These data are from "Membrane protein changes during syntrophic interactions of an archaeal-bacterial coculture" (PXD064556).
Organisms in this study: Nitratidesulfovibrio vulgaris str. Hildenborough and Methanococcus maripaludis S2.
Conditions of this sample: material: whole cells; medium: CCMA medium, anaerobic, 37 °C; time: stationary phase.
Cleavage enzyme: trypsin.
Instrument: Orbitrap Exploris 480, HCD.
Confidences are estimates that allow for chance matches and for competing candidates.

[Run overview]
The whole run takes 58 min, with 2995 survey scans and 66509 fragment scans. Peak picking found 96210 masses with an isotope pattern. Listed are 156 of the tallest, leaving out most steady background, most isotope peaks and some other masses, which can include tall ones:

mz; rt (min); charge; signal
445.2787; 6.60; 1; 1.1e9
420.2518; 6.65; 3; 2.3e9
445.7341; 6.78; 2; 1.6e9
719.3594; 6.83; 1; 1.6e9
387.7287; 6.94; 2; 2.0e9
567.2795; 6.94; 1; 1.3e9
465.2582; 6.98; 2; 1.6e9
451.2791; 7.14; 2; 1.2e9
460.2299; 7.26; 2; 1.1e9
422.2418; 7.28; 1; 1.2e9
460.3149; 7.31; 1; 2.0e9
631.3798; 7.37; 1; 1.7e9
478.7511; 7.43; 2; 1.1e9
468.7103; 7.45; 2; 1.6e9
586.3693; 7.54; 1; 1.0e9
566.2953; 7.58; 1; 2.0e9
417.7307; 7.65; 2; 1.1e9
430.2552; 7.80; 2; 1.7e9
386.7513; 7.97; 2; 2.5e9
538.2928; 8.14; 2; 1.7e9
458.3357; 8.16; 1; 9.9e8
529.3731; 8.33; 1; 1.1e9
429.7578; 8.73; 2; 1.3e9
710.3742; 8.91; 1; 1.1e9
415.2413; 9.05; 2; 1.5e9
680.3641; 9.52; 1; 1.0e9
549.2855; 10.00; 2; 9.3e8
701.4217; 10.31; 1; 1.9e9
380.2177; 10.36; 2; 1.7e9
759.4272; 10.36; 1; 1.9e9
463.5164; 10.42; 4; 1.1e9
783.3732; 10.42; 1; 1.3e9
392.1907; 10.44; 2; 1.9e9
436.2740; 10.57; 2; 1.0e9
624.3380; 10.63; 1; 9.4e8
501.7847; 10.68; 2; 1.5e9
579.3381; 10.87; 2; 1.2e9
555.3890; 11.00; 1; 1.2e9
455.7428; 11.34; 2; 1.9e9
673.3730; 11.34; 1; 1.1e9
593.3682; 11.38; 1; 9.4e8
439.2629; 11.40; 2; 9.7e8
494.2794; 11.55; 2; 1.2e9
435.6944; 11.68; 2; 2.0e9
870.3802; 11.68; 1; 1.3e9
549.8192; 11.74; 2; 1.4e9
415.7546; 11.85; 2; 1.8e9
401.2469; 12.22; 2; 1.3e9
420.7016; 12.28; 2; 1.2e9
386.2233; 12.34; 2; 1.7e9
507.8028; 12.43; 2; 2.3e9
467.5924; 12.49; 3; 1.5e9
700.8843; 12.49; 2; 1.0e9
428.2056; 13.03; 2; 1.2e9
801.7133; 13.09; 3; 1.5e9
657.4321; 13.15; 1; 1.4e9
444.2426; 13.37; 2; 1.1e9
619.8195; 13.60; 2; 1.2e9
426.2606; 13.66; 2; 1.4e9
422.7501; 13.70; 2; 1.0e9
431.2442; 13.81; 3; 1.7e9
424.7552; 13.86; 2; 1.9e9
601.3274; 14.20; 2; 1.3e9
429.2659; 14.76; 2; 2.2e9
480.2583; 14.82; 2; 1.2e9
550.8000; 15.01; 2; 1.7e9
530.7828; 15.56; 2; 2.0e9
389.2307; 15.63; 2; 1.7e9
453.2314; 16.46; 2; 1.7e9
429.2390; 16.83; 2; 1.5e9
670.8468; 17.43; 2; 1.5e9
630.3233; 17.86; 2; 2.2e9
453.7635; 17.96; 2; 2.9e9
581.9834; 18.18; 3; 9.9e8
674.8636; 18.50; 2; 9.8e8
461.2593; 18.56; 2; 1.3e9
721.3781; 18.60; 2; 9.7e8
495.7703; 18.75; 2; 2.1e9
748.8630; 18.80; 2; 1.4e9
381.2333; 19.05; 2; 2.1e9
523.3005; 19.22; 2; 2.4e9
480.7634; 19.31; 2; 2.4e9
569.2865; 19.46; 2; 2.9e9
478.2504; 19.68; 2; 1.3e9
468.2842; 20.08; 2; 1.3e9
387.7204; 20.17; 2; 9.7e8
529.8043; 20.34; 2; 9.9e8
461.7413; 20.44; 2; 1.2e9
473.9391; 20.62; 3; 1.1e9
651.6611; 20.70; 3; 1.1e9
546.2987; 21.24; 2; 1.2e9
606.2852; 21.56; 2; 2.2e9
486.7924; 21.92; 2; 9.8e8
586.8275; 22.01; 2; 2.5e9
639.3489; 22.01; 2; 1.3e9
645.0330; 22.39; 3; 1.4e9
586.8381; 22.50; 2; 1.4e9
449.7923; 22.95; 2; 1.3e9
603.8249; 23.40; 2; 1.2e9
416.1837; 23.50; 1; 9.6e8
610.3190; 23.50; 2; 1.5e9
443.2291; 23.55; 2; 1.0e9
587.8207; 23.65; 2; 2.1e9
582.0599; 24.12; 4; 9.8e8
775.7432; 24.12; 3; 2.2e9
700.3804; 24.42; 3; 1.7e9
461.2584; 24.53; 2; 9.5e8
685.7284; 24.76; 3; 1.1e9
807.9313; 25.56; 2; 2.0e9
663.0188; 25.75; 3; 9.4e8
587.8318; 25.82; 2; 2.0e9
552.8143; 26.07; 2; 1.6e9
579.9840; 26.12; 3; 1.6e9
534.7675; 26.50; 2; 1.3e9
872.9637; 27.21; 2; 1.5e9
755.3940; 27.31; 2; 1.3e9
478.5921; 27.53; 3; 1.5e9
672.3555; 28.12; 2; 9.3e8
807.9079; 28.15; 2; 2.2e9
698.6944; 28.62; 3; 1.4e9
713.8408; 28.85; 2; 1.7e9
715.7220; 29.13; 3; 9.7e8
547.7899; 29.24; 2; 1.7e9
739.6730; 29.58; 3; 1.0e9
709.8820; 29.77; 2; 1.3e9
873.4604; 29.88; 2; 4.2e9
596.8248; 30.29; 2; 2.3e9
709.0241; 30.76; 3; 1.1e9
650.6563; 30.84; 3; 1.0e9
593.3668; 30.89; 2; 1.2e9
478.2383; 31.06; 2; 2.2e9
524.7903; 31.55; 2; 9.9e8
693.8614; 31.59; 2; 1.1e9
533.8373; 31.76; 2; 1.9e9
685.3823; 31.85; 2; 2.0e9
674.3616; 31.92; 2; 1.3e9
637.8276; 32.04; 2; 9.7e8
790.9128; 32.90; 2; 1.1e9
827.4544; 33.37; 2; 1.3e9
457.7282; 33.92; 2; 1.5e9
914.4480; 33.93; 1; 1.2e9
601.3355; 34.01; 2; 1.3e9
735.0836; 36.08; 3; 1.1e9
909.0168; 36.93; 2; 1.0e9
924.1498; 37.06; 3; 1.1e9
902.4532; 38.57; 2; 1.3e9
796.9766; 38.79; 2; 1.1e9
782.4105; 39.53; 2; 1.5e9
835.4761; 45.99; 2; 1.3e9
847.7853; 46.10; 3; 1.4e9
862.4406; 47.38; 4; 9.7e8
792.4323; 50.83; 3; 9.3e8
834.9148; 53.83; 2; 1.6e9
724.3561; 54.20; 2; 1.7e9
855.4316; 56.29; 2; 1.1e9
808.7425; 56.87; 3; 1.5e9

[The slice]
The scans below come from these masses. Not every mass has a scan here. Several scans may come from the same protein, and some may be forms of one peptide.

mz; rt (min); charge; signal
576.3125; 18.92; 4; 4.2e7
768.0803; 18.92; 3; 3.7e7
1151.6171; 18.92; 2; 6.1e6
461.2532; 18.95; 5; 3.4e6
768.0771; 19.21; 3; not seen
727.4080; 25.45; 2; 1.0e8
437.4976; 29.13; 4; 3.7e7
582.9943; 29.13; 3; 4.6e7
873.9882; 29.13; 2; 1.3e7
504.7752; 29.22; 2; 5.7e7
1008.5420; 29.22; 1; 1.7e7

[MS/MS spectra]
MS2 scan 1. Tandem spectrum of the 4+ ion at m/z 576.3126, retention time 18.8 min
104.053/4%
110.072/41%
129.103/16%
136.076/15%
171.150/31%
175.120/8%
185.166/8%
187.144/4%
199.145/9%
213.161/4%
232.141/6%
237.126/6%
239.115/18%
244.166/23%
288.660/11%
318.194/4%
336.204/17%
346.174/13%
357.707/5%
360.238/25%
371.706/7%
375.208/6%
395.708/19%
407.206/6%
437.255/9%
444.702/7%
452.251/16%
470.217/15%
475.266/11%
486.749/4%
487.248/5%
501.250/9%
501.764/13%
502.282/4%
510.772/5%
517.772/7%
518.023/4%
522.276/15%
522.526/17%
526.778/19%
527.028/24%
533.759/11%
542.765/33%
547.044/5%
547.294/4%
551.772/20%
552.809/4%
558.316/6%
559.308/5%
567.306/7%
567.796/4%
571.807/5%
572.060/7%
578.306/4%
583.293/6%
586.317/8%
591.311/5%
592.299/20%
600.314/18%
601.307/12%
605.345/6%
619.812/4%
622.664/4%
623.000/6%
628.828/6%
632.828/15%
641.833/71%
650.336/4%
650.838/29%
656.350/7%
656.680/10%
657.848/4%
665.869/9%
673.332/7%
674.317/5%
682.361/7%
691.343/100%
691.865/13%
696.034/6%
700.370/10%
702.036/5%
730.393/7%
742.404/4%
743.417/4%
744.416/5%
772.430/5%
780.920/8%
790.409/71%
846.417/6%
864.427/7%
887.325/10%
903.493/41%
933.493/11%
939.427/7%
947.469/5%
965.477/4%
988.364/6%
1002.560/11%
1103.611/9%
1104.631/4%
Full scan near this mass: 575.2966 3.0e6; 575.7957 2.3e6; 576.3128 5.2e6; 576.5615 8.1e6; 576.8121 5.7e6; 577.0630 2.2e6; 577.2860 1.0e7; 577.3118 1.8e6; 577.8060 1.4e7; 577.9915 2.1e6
Fragment ions: 691.343 -> y6, 790.409 -> y7, 641.833 -> b13-H2O++, 903.493 -> y8, 110.072 -> immonium H, 171.150 -> a2, 650.838 -> b13++, 360.238 -> y3, 527.028 -> y20++++ isotope, 526.778 -> y20++++, 395.708 -> y7++, 239.115 -> internal HT, 600.314 -> b12++, 336.204 -> b3, 452.251 -> y8++, 346.174 -> y6++, 288.660 -> y5++, 1002.560 -> y9, 475.266 -> y4, 933.493 -> y18++, 656.680 -> y19+++ isotope, 700.370 -> b14++, 665.869 -> y13++, 437.255 -> b4, 199.145 -> b2, 1103.611 -> y10, 185.166 -> internal VL-CO, 780.920 -> y15++, 175.120 -> y1, 656.350 -> y19+++, 730.393 -> y14++, 371.706 -> b7++, 572.060 -> p-NH3++++, 673.332 -> y6-H2O, 407.206 -> internal HTPA, 232.141 -> y2, 623.000 -> y18+++ isotope, 605.345 -> b6, 702.036 -> y20+++, 591.311 -> b12-H2O++, 674.317 -> y6-NH3, 571.807 -> p-H2O++++, 622.664 -> y18+++, 486.749 -> b9++, 318.194 -> b3-H2O, 742.404 -> b7, 213.161 -> internal VL
Hits:
* VVHTPAHTEGGLTVLVDTDKGR | 99%
Source protein: Metallo-beta-lactamase family protein (DVU_2310, Q729P0, Nitratidesulfovibrio vulgaris)

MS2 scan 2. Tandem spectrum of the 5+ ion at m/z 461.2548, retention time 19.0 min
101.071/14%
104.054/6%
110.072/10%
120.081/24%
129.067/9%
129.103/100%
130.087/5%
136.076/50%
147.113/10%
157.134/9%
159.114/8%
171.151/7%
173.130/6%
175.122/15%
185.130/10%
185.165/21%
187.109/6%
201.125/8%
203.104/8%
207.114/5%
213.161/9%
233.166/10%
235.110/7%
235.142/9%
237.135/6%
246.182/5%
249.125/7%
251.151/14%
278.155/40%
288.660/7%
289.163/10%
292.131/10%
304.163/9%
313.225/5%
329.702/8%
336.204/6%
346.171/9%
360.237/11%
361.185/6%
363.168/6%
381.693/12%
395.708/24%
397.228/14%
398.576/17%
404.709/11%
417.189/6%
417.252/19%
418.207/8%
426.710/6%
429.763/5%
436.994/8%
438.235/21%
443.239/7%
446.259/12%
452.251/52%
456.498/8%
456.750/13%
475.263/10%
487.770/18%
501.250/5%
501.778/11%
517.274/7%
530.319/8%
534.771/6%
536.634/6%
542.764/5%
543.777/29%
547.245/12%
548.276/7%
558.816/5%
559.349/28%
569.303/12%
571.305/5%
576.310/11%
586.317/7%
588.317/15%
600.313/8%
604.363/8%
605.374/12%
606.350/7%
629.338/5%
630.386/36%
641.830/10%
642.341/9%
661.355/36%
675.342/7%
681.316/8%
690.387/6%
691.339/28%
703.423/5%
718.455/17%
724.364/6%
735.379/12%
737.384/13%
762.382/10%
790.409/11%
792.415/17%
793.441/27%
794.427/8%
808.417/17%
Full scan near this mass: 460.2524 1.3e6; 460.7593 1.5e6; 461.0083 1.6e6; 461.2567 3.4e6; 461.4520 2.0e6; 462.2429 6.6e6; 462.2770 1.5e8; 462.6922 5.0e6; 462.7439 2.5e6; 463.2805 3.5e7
The same neutral mass as scan 1, at another charge and at about the same time. Recurring here: that scan's y3, y4, y5++, y6, y6++, y7, y7++ and y8++.
Fragment ions: 452.251 -> y8++, 543.777 -> b11++, 691.339 -> y6, 395.708 -> y7++, 175.122 -> y1, 576.310 -> y5, 360.237 -> y3, 790.409 -> y7, 475.263 -> y4, 110.072 -> immonium H, 641.830 -> b13-H2O++, 346.171 -> y6++, 600.313 -> b12++, 171.151 -> a2, 443.239 -> y8-H2O++, 288.660 -> y5++, 534.771 -> b11-H2O++, 336.204 -> b3
Hits:
* VVHTPAHTEGGLTVLVDTDKGR | 90%
Source protein: Metallo-beta-lactamase family protein (DVU_2310, Q729P0, Nitratidesulfovibrio vulgaris)

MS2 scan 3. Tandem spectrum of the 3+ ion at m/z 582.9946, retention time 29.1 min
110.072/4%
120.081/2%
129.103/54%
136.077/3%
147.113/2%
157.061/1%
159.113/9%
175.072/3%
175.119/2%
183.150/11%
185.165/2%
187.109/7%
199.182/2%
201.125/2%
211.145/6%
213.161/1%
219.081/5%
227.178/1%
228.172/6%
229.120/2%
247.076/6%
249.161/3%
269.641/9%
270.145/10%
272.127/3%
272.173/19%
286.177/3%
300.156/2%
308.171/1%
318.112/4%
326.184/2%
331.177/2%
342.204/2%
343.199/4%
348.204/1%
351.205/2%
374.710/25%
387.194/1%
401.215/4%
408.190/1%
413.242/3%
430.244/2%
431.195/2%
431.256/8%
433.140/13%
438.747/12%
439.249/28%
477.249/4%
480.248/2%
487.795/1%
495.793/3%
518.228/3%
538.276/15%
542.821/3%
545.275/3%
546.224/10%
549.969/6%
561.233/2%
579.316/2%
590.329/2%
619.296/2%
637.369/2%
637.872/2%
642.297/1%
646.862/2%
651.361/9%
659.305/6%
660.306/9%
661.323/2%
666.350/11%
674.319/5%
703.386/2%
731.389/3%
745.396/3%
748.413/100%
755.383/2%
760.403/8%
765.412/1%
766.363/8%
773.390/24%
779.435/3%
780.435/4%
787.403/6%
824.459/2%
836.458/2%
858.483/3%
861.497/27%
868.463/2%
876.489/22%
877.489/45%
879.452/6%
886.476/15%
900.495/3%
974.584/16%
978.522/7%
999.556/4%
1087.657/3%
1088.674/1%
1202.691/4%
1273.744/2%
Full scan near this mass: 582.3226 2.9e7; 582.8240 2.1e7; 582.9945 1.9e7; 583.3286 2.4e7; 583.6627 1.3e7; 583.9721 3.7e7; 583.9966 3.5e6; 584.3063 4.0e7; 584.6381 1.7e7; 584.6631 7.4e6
Fragment ions: 748.413 -> y6, 861.497 -> y7, 374.710 -> y6++, 773.390 -> b7, 272.173 -> y2, 974.584 -> y8, 538.276 -> y4, 886.476 -> b8, 433.140 -> internal DMAD, 660.306 -> b6, 269.641 -> y4++, 651.361 -> y5, 431.256 -> y7++, 760.403 -> y13++, 247.076 -> internal DM, 549.969 -> y14+++, 211.145 -> b2-NH3, 228.172 -> b2, 219.081 -> internal DM-CO, 999.556 -> b9, 343.199 -> b3, 318.112 -> internal DMA, 110.072 -> immonium H, 1202.691 -> y10, 401.215 -> y3, 477.249 -> internal PLHE, 545.275 -> b5, 413.242 -> internal ADII, 731.389 -> y6-NH3, 858.483 -> a8, 745.396 -> a7, 300.156 -> internal ADI, 824.459 -> y14++, 326.184 -> y5++, 637.872 -> y11++ isotope, 175.119 -> y1, 229.120 -> internal DI, 637.369 -> y11++, 342.204 -> internal DII, 755.383 -> b7-H2O, 868.463 -> b8-H2O, 201.125 -> internal DI-CO, 431.195 -> internal MADI, 199.182 -> internal II-CO, 227.178 -> internal II, 487.795 -> y8++, 387.194 -> b7++, 642.297 -> b6-H2O, 348.204 -> internal PLH
Hits:
* VKDMADIILPLHEPR | 99%
Source protein: Metallo-beta-lactamase family protein (DVU_2310, Q729P0, Nitratidesulfovibrio vulgaris)
Probable co-eluting peptide: SSIPISVEGFK/2 at m/z 582.32, with 147.113 -> y1, 175.072 -> b2, 351.205 -> y3, 480.248 -> y4, 579.316 -> y5, 666.350 -> y6, 779.435 -> y7, 876.489 -> y8

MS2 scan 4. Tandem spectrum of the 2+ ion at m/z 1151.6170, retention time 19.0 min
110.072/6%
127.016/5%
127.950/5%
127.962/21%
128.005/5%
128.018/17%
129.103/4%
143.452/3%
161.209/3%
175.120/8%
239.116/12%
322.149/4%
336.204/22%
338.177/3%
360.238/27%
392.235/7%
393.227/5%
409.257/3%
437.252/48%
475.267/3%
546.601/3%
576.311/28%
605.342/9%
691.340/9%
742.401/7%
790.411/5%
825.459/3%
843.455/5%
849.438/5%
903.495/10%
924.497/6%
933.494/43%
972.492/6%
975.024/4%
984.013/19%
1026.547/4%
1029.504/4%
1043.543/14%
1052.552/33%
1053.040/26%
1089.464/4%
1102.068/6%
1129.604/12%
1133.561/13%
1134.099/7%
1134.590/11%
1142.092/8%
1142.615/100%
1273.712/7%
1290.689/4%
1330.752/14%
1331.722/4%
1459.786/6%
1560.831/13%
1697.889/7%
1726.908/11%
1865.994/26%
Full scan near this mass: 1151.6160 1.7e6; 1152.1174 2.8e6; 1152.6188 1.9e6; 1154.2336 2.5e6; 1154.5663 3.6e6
The same neutral mass as scan 1, at another charge and at about the same time. Recurring here: scan 1's b7, y1, y3, y4, y6, y7, y8 and y18++.
Fragment ions: 1142.615 -> p-H2O++, 437.252 -> b4, 933.494 -> y18++, 1052.552 -> y20++, 576.311 -> y5, 360.238 -> y3, 1865.994 -> y18, 336.204 -> b3, 984.013 -> y19++, 1330.752 -> y13, 1043.543 -> y20-H2O++, 1560.831 -> y15, 239.116 -> internal HT, 1726.908 -> b17, 903.495 -> y8, 605.342 -> b6, 691.340 -> y6, 175.120 -> y1, 742.401 -> b7, 1697.889 -> y16, 1273.712 -> y12, 1102.068 -> y21++, 1459.786 -> y14, 110.072 -> immonium H, 972.492 -> b9, 924.497 -> y18-H2O++, 849.438 -> y16++, 790.411 -> y7, 843.455 -> b8, 975.024 -> y19-H2O++, 1029.504 -> b10, 409.257 -> a4, 475.267 -> y4
Hits:
* VVHTPAHTEGGLTVLVDTDKGR | 99%
Source protein: Metallo-beta-lactamase family protein (DVU_2310, Q729P0, Nitratidesulfovibrio vulgaris)

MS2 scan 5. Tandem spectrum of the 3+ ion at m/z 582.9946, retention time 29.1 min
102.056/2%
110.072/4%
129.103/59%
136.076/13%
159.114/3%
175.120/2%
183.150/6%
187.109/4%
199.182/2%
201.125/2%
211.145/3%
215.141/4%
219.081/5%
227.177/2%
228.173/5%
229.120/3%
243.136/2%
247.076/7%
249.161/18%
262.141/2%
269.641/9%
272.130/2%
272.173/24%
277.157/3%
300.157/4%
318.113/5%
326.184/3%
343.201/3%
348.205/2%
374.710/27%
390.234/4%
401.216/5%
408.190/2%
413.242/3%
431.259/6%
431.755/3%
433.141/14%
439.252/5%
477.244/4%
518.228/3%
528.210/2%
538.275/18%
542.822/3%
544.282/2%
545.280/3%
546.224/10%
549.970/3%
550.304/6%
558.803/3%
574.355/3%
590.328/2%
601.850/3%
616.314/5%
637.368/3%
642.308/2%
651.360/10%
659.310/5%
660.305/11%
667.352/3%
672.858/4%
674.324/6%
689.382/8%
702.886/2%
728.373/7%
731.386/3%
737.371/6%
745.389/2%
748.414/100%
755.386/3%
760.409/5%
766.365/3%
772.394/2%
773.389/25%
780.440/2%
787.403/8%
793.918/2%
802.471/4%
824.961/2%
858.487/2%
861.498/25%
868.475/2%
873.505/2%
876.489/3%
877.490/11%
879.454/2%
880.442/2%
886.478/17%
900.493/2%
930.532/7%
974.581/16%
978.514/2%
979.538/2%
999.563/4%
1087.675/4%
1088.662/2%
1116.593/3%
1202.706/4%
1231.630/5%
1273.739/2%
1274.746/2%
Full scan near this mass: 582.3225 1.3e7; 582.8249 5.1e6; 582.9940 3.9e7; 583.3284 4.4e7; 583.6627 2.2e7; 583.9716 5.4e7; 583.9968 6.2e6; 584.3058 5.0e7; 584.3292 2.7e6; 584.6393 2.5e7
The same precursor as scan 3 and at about the same time. The peaks in common include scan 3's y6++, y7, y7++, y8, y10, y11++, y13++ and y14+++.
Fragment ions: 748.414 -> y6, 374.710 -> y6++, 861.498 -> y7, 773.389 -> b7, 272.173 -> y2, 538.275 -> y4, 886.478 -> b8, 974.581 -> y8, 433.141 -> internal DMAD, 660.305 -> b6, 651.360 -> y5, 269.641 -> y4++, 247.076 -> internal DM, 431.259 -> y7++, 550.304 -> y14+++ isotope, 228.173 -> b2, 318.113 -> internal DMA, 219.081 -> internal DM-CO, 401.216 -> y3, 760.409 -> y13++, 477.244 -> internal PLHE, 999.563 -> b9, 1087.675 -> y9, 1202.706 -> y10, 110.072 -> immonium H, 300.157 -> internal ADI, 343.201 -> b3, 211.145 -> b2-NH3, 549.970 -> y14+++, 637.368 -> y11++, 326.184 -> y5++, 545.280 -> b5, 731.386 -> y6-NH3, 413.242 -> internal ADII, 601.850 -> y10++, 229.120 -> internal DI, 755.386 -> b7-H2O, 348.205 -> internal PLH, 175.120 -> y1, 1274.746 -> y11 isotope, 227.177 -> internal II, 1273.739 -> y11, 868.475 -> b8-H2O, 702.886 -> y12++, 102.056 -> immonium E, 201.125 -> internal DI-CO, 199.182 -> internal II-CO
Hits:
* VKDMADIILPLHEPR | 99%
Source protein: Metallo-beta-lactamase family protein (DVU_2310, Q729P0, Nitratidesulfovibrio vulgaris)
Probable co-eluting peptide: YIELDGEGAIDAIKDK/3 at m/z 583.97, with 262.141 -> y2, 277.157 -> b2, 390.234 -> y3, 574.355 -> y5, 689.382 -> y6, 802.471 -> y7, 873.505 -> y8, 930.532 -> y9, 1116.593 -> y11, 1231.630 -> y12

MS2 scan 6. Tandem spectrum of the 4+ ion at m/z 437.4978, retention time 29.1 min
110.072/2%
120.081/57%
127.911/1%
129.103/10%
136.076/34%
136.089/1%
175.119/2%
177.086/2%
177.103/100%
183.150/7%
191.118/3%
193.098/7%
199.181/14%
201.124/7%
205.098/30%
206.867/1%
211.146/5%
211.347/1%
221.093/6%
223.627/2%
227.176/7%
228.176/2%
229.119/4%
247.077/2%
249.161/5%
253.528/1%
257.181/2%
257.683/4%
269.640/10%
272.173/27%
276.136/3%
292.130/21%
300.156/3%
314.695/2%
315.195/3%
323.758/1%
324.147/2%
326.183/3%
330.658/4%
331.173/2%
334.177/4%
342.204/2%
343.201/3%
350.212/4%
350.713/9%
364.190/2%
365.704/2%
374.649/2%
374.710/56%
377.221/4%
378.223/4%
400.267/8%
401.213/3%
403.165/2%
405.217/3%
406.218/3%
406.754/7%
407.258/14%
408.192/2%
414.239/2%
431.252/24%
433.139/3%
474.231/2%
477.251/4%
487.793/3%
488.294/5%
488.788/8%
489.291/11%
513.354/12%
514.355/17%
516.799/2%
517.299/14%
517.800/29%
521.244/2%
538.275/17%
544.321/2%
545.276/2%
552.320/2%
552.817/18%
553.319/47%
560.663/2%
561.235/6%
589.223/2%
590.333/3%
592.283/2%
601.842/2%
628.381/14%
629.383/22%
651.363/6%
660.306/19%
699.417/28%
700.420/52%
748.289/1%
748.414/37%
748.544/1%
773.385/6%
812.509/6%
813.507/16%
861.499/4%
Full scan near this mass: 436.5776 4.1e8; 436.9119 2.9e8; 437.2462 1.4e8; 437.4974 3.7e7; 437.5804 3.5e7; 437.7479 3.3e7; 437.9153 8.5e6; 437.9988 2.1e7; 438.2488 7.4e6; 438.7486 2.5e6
Same neutral mass as scan 3, at another charge and at about the same time. The peaks in common include scan 3's y4++, y5, y5++, y6, y6++, y7, y7++ and y8++.
Fragment ions: 374.710 -> y6++, 748.414 -> y6, 272.173 -> y2, 431.252 -> y7++, 660.306 -> b6, 538.275 -> y4, 269.640 -> y4++, 773.385 -> b7, 651.363 -> y5, 211.146 -> b2-NH3, 861.499 -> y7, 330.658 -> b6++, 487.793 -> y8++, 300.156 -> internal ADI, 326.183 -> y5++, 401.213 -> y3, 343.201 -> b3, 433.139 -> internal DMAD, 342.204 -> internal DII, 175.119 -> y1, 365.704 -> y6-H2O++, 474.231 -> b4, 601.842 -> y10++, 521.244 -> y4-NH3, 545.276 -> b5, 110.072 -> immonium H
Hits:
* VKDMADIILPLHEPR | 99%
Source protein: Metallo-beta-lactamase family protein (DVU_2310, Q729P0, Nitratidesulfovibrio vulgaris)
Probable co-eluting peptide: GFAGYIADLKPR/3 at m/z 436.58, with 205.098 -> b2, 276.136 -> b3, 400.267 -> y3, 513.354 -> y4, 628.381 -> y5, 699.417 -> y6

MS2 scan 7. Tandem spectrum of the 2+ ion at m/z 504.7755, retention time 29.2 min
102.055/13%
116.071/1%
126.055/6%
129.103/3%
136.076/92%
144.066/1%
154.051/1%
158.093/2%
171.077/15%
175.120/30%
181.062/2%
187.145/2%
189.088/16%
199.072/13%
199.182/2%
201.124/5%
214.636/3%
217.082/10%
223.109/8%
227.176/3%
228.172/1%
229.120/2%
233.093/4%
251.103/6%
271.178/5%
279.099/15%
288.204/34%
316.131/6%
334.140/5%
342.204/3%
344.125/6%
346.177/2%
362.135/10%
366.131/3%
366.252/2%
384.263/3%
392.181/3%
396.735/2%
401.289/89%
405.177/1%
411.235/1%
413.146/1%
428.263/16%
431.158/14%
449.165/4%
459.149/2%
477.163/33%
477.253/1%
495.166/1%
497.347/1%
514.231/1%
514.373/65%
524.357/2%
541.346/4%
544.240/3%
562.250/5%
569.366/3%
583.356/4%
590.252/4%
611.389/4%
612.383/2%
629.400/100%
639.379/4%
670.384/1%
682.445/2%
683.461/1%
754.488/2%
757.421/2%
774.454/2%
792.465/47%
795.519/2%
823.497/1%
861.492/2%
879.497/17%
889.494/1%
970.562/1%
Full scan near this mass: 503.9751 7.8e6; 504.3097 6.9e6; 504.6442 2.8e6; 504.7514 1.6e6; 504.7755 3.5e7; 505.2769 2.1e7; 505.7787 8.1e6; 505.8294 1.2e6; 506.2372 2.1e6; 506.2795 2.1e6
Fragment ions: 629.400 -> y5, 136.076 -> immonium Y, 401.289 -> y3, 514.373 -> y4, 792.465 -> y6, 288.204 -> y2, 477.163 -> b4-H2O, 175.120 -> y1, 879.497 -> y7, 189.088 -> a2, 279.099 -> internal YD, 102.055 -> a1, 199.072 -> b2-H2O, 217.082 -> b2, 362.135 -> b3-H2O, 223.109 -> internal SY-CO, 251.103 -> internal SY, 271.178 -> y2-NH3, 201.124 -> internal DI-CO, 233.093 -> internal SY-H2O, 611.389 -> y5-H2O, 590.252 -> b5-H2O, 392.181 -> internal YDI, 384.263 -> y3-NH3, 342.204 -> internal DIL, 227.176 -> internal IL, 366.131 -> internal SYD, 774.454 -> y6-H2O, 861.492 -> y7-H2O, 396.735 -> y6++, 229.120 -> internal DI, 158.093 -> y1-NH3, 199.182 -> internal IL-CO, 497.347 -> y4-NH3
Hits:
* ESYDILLR | 99%
Source protein: Metallo-beta-lactamase family protein (DVU_2310, Q729P0, Nitratidesulfovibrio vulgaris)
Probable co-eluting peptide: KVIVELASEIPGVR/3 at m/z 503.97, with 228.172 -> b2, 428.263 -> y4, 541.346 -> y5, 569.366 -> b5, 757.421 -> y7

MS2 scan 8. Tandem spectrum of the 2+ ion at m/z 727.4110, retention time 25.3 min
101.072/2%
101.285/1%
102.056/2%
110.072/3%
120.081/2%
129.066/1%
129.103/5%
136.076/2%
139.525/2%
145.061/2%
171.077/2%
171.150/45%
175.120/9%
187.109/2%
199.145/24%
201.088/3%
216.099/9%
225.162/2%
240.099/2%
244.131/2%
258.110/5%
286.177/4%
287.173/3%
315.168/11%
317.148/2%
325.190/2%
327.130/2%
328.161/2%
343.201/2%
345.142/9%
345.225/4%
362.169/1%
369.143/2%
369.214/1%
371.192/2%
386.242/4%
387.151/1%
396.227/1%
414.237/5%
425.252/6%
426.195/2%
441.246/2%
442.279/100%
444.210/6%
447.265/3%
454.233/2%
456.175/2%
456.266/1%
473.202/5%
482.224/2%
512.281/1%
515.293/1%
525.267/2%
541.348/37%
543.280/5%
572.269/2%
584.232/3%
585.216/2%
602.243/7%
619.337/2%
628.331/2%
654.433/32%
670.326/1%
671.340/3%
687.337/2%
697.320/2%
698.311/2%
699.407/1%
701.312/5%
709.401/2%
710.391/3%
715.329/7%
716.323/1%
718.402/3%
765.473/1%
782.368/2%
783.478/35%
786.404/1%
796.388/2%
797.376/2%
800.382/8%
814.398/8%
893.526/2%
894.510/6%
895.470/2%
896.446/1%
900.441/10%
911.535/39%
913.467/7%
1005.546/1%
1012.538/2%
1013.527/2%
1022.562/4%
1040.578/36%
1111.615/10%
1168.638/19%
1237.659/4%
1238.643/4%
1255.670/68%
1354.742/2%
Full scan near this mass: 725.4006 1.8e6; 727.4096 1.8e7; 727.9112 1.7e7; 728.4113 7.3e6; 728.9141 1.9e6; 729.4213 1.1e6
Fragment ions: 442.279 -> y4, 1255.670 -> y12, 171.150 -> a2, 911.535 -> y8, 541.348 -> y5, 1040.578 -> y9, 783.478 -> y7, 654.433 -> y6, 199.145 -> b2, 1168.638 -> y11, 315.168 -> internal VSGA, 1111.615 -> y10, 175.120 -> y1, 345.142 -> internal SGAE, 216.099 -> internal SGA, 800.382 -> b8, 913.467 -> b9, 894.510 -> y8-NH3, 425.252 -> y4-NH3, 414.237 -> b5, 258.110 -> internal EQ, 543.280 -> b6, 286.177 -> b3, 1237.659 -> y12-H2O, 1022.562 -> y9-H2O, 345.225 -> y3, 386.242 -> a5, 1238.643 -> y12-NH3, 671.340 -> b7, 201.088 -> internal AE, 718.402 -> p-H2O++, 447.265 -> y8-H2O++, 369.143 -> internal EQE-H2O, 145.061 -> internal SG, 325.190 -> b4-H2O, 343.201 -> b4, 187.109 -> internal VS, 619.337 -> y12-H2O++, 240.099 -> internal EQ-H2O, 244.131 -> internal VSG, 1012.538 -> b10, 893.526 -> y8-H2O, 525.267 -> b6-H2O, 101.072 -> immonium Q, 782.368 -> b8-H2O, 102.056 -> immonium E, 371.192 -> internal QEI, 1354.742 -> y13, 896.446 -> b9-NH3, 387.151 -> internal EQE, 512.281 -> y9-NH3++, 129.066 -> internal GA, 396.227 -> b5-H2O
Hits:
* VVSGAEQEIVPGIR | 99%
Source protein: Metallo-beta-lactamase family protein (DVU_2310, Q729P0, Nitratidesulfovibrio vulgaris)

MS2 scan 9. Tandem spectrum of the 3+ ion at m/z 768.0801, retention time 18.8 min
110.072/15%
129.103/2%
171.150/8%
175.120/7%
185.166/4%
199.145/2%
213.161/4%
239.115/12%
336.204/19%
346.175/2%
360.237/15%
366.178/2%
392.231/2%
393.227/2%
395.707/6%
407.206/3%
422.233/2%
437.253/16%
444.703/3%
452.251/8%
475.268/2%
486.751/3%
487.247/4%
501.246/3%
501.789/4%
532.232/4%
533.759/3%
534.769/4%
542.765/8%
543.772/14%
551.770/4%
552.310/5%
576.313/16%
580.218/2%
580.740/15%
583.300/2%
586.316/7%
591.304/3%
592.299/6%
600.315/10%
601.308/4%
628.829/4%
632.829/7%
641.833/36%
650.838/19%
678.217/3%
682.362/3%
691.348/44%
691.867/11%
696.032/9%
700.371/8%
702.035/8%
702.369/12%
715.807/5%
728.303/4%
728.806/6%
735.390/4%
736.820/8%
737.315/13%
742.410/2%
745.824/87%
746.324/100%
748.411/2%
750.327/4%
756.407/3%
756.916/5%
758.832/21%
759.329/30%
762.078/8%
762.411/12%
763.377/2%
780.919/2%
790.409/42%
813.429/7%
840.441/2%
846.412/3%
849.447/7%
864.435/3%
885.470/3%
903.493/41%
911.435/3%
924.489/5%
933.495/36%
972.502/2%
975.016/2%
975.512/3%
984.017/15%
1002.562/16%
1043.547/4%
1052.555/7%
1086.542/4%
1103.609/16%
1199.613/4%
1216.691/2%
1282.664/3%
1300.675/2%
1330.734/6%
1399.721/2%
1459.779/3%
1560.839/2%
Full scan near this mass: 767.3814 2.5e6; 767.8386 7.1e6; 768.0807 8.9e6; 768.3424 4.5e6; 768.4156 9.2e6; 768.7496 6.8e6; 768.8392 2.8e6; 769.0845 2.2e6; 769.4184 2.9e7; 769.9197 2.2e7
Same neutral mass as scan 4, at another charge and at about the same time. The peaks in common include scan 4's y8, y13, y14, y15, y16++, y18++, y19++ and y20++.
Fragment ions: 691.348 -> y6, 790.409 -> y7, 903.493 -> y8, 933.495 -> y18++, 641.833 -> b13-H2O++, 336.204 -> b3, 650.838 -> b13++, 1002.562 -> y9, 1103.609 -> y10, 437.253 -> b4, 576.313 -> y5, 360.237 -> y3, 984.017 -> y19++, 110.072 -> immonium H, 543.772 -> b11++, 762.411 -> p-NH3+++, 702.369 -> y20+++ isotope, 239.115 -> internal HT, 600.315 -> b12++, 700.371 -> b14++, 452.251 -> y8++, 171.150 -> a2, 702.035 -> y20+++, 762.078 -> p-H2O+++, 1052.555 -> y20++, 175.120 -> y1, 849.447 -> y16++, 395.707 -> y7++, 1330.734 -> y13, 924.489 -> y18-H2O++, 756.916 -> b15++, 552.310 -> y10++, 534.769 -> b11-H2O++, 1199.613 -> b12, 1043.547 -> y20-H2O++, 185.166 -> internal VL-CO, 501.789 -> y9++, 213.161 -> internal VL, 1086.542 -> b11, 486.751 -> b9++, 975.512 -> y19-NH3++, 1282.664 -> b13-H2O, 591.304 -> b12-H2O++, 407.206 -> internal HTPA, 1459.779 -> y14, 780.919 -> y15++, 1560.839 -> y15, 346.175 -> y6++, 1216.691 -> y11, 199.145 -> b2, 975.016 -> y19-H2O++, 475.268 -> y4, 840.441 -> y16-H2O++, 742.410 -> b7, 422.233 -> b8++, 1300.675 -> b13, 972.502 -> b9
Hits:
* VVHTPAHTEGGLTVLVDTDKGR | 99%
Source protein: Metallo-beta-lactamase family protein (DVU_2310, Q729P0, Nitratidesulfovibrio vulgaris)

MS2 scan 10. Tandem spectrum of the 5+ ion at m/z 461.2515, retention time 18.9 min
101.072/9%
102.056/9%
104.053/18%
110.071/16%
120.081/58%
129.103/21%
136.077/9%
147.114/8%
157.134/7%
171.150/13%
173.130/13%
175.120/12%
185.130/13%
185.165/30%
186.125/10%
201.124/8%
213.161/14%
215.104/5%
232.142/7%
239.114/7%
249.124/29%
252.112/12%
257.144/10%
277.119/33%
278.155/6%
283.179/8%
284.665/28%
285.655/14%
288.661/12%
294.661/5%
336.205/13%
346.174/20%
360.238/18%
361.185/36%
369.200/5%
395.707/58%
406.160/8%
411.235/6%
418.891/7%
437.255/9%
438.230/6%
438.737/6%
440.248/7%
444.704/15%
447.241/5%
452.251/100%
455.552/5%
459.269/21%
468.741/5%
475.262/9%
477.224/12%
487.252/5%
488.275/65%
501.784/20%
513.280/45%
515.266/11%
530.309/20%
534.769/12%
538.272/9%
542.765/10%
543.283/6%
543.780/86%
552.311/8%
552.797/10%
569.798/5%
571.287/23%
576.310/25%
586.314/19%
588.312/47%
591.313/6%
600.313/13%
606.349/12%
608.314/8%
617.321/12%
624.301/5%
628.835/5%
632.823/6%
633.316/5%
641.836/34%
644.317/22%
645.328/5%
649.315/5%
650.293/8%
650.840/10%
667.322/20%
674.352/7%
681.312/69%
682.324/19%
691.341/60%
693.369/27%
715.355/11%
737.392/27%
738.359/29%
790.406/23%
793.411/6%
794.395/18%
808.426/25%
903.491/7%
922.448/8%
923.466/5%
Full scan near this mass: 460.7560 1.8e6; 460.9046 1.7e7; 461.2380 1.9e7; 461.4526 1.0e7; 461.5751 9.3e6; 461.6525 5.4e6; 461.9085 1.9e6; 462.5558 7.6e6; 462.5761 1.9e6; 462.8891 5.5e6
The same neutral mass as scan 1, in a different charge state and at about the same time. The peaks in common include scan 1's y4, y5++, y6, y6++, y7, y7++, y8 and y8++.
Fragment ions: 452.251 -> y8++, 543.780 -> b11++, 691.341 -> y6, 395.707 -> y7++, 641.836 -> b13-H2O++, 576.310 -> y5, 790.406 -> y7, 346.174 -> y6++, 501.784 -> y9++, 360.238 -> y3, 110.071 -> immonium H, 336.205 -> b3, 171.150 -> a2, 600.313 -> b12++, 175.120 -> y1, 288.661 -> y5++, 534.769 -> b11-H2O++, 515.266 -> b10++, 650.840 -> b13++, 102.056 -> immonium E, 475.262 -> y4, 437.255 -> b4, 552.311 -> y10++, 903.491 -> y8, 232.142 -> y2, 591.313 -> b12-H2O++
Hits:
* VVHTPAHTEGGLTVLVDTDKGR | 99%
Source protein: Metallo-beta-lactamase family protein (DVU_2310, Q729P0, Nitratidesulfovibrio vulgaris)
Probable co-eluting peptide: IRQDMAEM[+15.9949]IMK/3 at m/z 461.23, with 147.114 -> y1, 278.155 -> y2, 513.280 -> b4, 538.272 -> y4, 644.317 -> b5, 667.322 -> y5, 715.355 -> b6, 738.359 -> y6

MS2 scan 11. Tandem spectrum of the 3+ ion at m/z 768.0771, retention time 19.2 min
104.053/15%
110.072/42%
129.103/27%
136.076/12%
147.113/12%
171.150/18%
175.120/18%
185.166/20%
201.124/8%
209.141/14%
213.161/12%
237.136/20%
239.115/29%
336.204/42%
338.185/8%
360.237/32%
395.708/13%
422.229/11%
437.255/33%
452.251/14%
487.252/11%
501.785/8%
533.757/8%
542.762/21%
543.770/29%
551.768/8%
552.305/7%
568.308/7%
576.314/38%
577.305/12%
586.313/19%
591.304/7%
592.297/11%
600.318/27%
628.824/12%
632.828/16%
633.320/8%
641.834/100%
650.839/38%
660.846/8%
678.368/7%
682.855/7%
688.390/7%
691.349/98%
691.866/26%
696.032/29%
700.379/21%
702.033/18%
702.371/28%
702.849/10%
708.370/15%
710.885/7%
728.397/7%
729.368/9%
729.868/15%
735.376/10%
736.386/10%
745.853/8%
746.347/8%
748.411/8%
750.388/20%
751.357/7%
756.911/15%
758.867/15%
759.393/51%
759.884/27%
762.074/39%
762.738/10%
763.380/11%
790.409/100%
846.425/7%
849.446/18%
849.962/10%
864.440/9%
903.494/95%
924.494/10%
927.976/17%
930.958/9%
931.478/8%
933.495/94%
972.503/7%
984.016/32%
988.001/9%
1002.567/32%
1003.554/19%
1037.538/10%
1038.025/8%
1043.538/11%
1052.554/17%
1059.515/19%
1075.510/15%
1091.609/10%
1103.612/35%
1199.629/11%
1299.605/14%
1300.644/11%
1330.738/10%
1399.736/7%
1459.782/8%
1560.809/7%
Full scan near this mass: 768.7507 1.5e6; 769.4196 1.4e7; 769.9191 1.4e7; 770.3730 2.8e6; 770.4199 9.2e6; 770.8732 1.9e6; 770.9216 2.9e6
Same precursor as scan 9 and at about the same time. Recurring here: scan 9's y13, y14, y15, y16++, y18++, y19++, y20++ and y20+++.
Fragment ions: 790.409 -> y7, 641.834 -> b13-H2O++, 691.349 -> y6, 903.494 -> y8, 933.495 -> y18++, 110.072 -> immonium H, 336.204 -> b3, 762.074 -> p-H2O+++, 576.314 -> y5, 650.839 -> b13++, 1103.612 -> y10, 437.255 -> b4, 984.016 -> y19++, 1002.567 -> y9, 360.237 -> y3, 543.770 -> b11++, 239.115 -> internal HT, 702.371 -> y20+++ isotope, 600.318 -> b12++, 700.379 -> b14++, 185.166 -> internal VL-CO, 237.136 -> internal VH, 849.446 -> y16++, 175.120 -> y1, 171.150 -> a2, 702.033 -> y20+++, 1052.554 -> y20++, 756.911 -> b15++, 209.141 -> internal VH-CO, 452.251 -> y8++, 395.708 -> y7++, 213.161 -> internal VL, 422.229 -> b8++, 1043.538 -> y20-H2O++, 1199.629 -> b12, 1330.738 -> y13, 924.494 -> y18-H2O++, 201.124 -> internal TV, 1459.782 -> y14, 338.185 -> internal VHT, 501.785 -> y9++, 591.304 -> b12-H2O++, 972.503 -> b9, 1399.736 -> b14, 552.305 -> y10++, 1560.809 -> y15
Hits:
* VVHTPAHTEGGLTVLVDTDKGR | 99%
Source protein: Metallo-beta-lactamase family protein (DVU_2310, Q729P0, Nitratidesulfovibrio vulgaris)

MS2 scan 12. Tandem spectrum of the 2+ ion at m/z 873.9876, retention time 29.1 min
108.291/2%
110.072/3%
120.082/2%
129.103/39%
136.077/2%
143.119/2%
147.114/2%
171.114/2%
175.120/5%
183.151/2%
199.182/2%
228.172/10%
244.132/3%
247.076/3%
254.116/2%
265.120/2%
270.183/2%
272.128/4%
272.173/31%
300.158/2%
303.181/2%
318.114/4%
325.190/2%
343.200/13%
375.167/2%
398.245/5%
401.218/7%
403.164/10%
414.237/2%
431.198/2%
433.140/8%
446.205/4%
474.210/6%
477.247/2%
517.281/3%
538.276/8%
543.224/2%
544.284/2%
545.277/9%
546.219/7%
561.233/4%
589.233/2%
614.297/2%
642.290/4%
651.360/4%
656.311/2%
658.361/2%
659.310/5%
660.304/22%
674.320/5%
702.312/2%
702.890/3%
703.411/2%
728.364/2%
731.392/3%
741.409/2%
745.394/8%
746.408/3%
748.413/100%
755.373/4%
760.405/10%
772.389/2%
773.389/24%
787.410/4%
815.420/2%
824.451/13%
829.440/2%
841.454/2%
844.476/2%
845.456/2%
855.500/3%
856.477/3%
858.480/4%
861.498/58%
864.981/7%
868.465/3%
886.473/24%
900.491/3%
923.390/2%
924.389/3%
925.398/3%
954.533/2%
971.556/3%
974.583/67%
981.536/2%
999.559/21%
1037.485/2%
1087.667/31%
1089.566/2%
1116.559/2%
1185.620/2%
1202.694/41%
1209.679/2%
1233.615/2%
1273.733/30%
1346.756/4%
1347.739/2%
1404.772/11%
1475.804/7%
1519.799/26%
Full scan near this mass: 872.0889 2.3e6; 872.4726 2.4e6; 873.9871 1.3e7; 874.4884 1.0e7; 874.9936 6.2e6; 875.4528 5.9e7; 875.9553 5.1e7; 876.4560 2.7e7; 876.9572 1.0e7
The same neutral mass as scan 3, in a different charge state and at about the same time. Shared peaks include scan 3's y4, y5, y6, y7, y8, y10, y13++ and y14++.
Fragment ions: 748.413 -> y6, 974.583 -> y8, 861.498 -> y7, 1202.694 -> y10, 1087.667 -> y9, 272.173 -> y2, 1273.733 -> y11, 1519.799 -> y13, 773.389 -> b7, 886.473 -> b8, 660.304 -> b6, 999.559 -> b9, 824.451 -> y14++, 343.200 -> b3, 1404.772 -> y12, 228.172 -> b2, 760.405 -> y13++, 545.277 -> b5, 433.140 -> internal DMAD, 538.276 -> y4, 745.394 -> a7, 1475.804 -> b13, 401.218 -> y3, 864.981 -> p-H2O++, 175.120 -> y1, 318.114 -> internal DMA, 642.290 -> b6-H2O, 1346.756 -> b12, 858.480 -> a8, 755.373 -> b7-H2O, 651.360 -> y5, 702.890 -> y12++, 247.076 -> internal DM, 517.281 -> a5, 110.072 -> immonium H, 244.132 -> internal KD, 731.392 -> y6-NH3, 868.465 -> b8-H2O, 477.247 -> internal PLHE, 325.190 -> b3-H2O, 431.198 -> internal MADI, 844.476 -> y7-NH3, 300.158 -> internal ADI
Hits:
* VKDMADIILPLHEPR | 99%
Source protein: Metallo-beta-lactamase family protein (DVU_2310, Q729P0, Nitratidesulfovibrio vulgaris)

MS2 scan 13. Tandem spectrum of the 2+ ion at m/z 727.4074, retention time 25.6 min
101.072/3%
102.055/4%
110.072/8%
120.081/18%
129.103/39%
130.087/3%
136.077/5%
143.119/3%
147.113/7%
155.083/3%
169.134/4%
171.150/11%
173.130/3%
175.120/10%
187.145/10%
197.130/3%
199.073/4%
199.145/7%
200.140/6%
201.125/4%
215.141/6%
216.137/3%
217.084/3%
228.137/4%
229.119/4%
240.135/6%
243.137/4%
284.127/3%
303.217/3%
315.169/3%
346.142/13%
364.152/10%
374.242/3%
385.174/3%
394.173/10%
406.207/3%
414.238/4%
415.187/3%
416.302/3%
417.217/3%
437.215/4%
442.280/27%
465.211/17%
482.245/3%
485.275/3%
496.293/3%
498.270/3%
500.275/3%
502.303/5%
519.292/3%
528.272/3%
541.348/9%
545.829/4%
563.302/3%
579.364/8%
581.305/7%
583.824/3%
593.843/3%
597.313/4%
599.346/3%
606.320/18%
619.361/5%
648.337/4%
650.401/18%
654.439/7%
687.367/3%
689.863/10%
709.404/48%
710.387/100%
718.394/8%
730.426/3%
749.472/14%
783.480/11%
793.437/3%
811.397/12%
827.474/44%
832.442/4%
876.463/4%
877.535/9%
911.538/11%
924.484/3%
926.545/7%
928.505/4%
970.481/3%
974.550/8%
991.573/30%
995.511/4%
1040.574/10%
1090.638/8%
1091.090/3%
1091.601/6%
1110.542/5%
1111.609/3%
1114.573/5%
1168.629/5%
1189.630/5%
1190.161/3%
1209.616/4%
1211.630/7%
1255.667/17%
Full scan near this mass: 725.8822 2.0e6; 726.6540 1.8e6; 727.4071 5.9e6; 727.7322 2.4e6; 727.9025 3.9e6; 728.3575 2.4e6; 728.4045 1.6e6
Same precursor as scan 8 and at about the same time. Shared peaks include that scan's y5, y6, y7, y8, y9, y10, y11 and y12.
Fragment ions: 442.280 -> y4, 1255.667 -> y12, 911.538 -> y8, 783.480 -> y7, 171.150 -> a2, 1040.574 -> y9, 175.120 -> y1, 541.348 -> y5, 718.394 -> p-H2O++, 654.439 -> y6, 199.145 -> b2, 1168.629 -> y11, 102.055 -> immonium E, 414.238 -> b5, 995.511 -> b10-NH3, 1111.609 -> y10, 101.072 -> immonium Q
Hits:
* VVSGAEQEIVPGIR | 99%
Source protein: Metallo-beta-lactamase family protein (DVU_2310, Q729P0, Nitratidesulfovibrio vulgaris)

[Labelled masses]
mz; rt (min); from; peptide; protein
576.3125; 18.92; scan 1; VVHTPAHTEGGLTVLVDTDKGR; Metallo-beta-lactamase family protein (Q729P0)
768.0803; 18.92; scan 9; VVHTPAHTEGGLTVLVDTDKGR; Metallo-beta-lactamase family protein (Q729P0)
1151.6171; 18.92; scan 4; VVHTPAHTEGGLTVLVDTDKGR; Metallo-beta-lactamase family protein (Q729P0)
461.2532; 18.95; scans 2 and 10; VVHTPAHTEGGLTVLVDTDKGR; Metallo-beta-lactamase family protein (Q729P0)
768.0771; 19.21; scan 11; VVHTPAHTEGGLTVLVDTDKGR; Metallo-beta-lactamase family protein (Q729P0)
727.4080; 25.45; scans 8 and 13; VVSGAEQEIVPGIR; Metallo-beta-lactamase family protein (Q729P0)
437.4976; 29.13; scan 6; VKDMADIILPLHEPR; Metallo-beta-lactamase family protein (Q729P0)
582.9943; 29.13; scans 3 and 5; VKDMADIILPLHEPR; Metallo-beta-lactamase family protein (Q729P0)
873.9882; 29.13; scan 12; VKDMADIILPLHEPR; Metallo-beta-lactamase family protein (Q729P0)
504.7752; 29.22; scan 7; ESYDILLR; Metallo-beta-lactamase family protein (Q729P0)
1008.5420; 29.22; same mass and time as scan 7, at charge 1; ESYDILLR; Metallo-beta-lactamase family protein (Q729P0)

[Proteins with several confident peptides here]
- Scans 1, 2, 3, 4, 5, 6, 7, 8, 9, 10, 11, 12 and 13: 4 peptides of Metallo-beta-lactamase family protein (DVU_2310, Q729P0, Nitratidesulfovibrio vulgaris). These scans cover residues 146-181 and 218-240 of its 248 residues.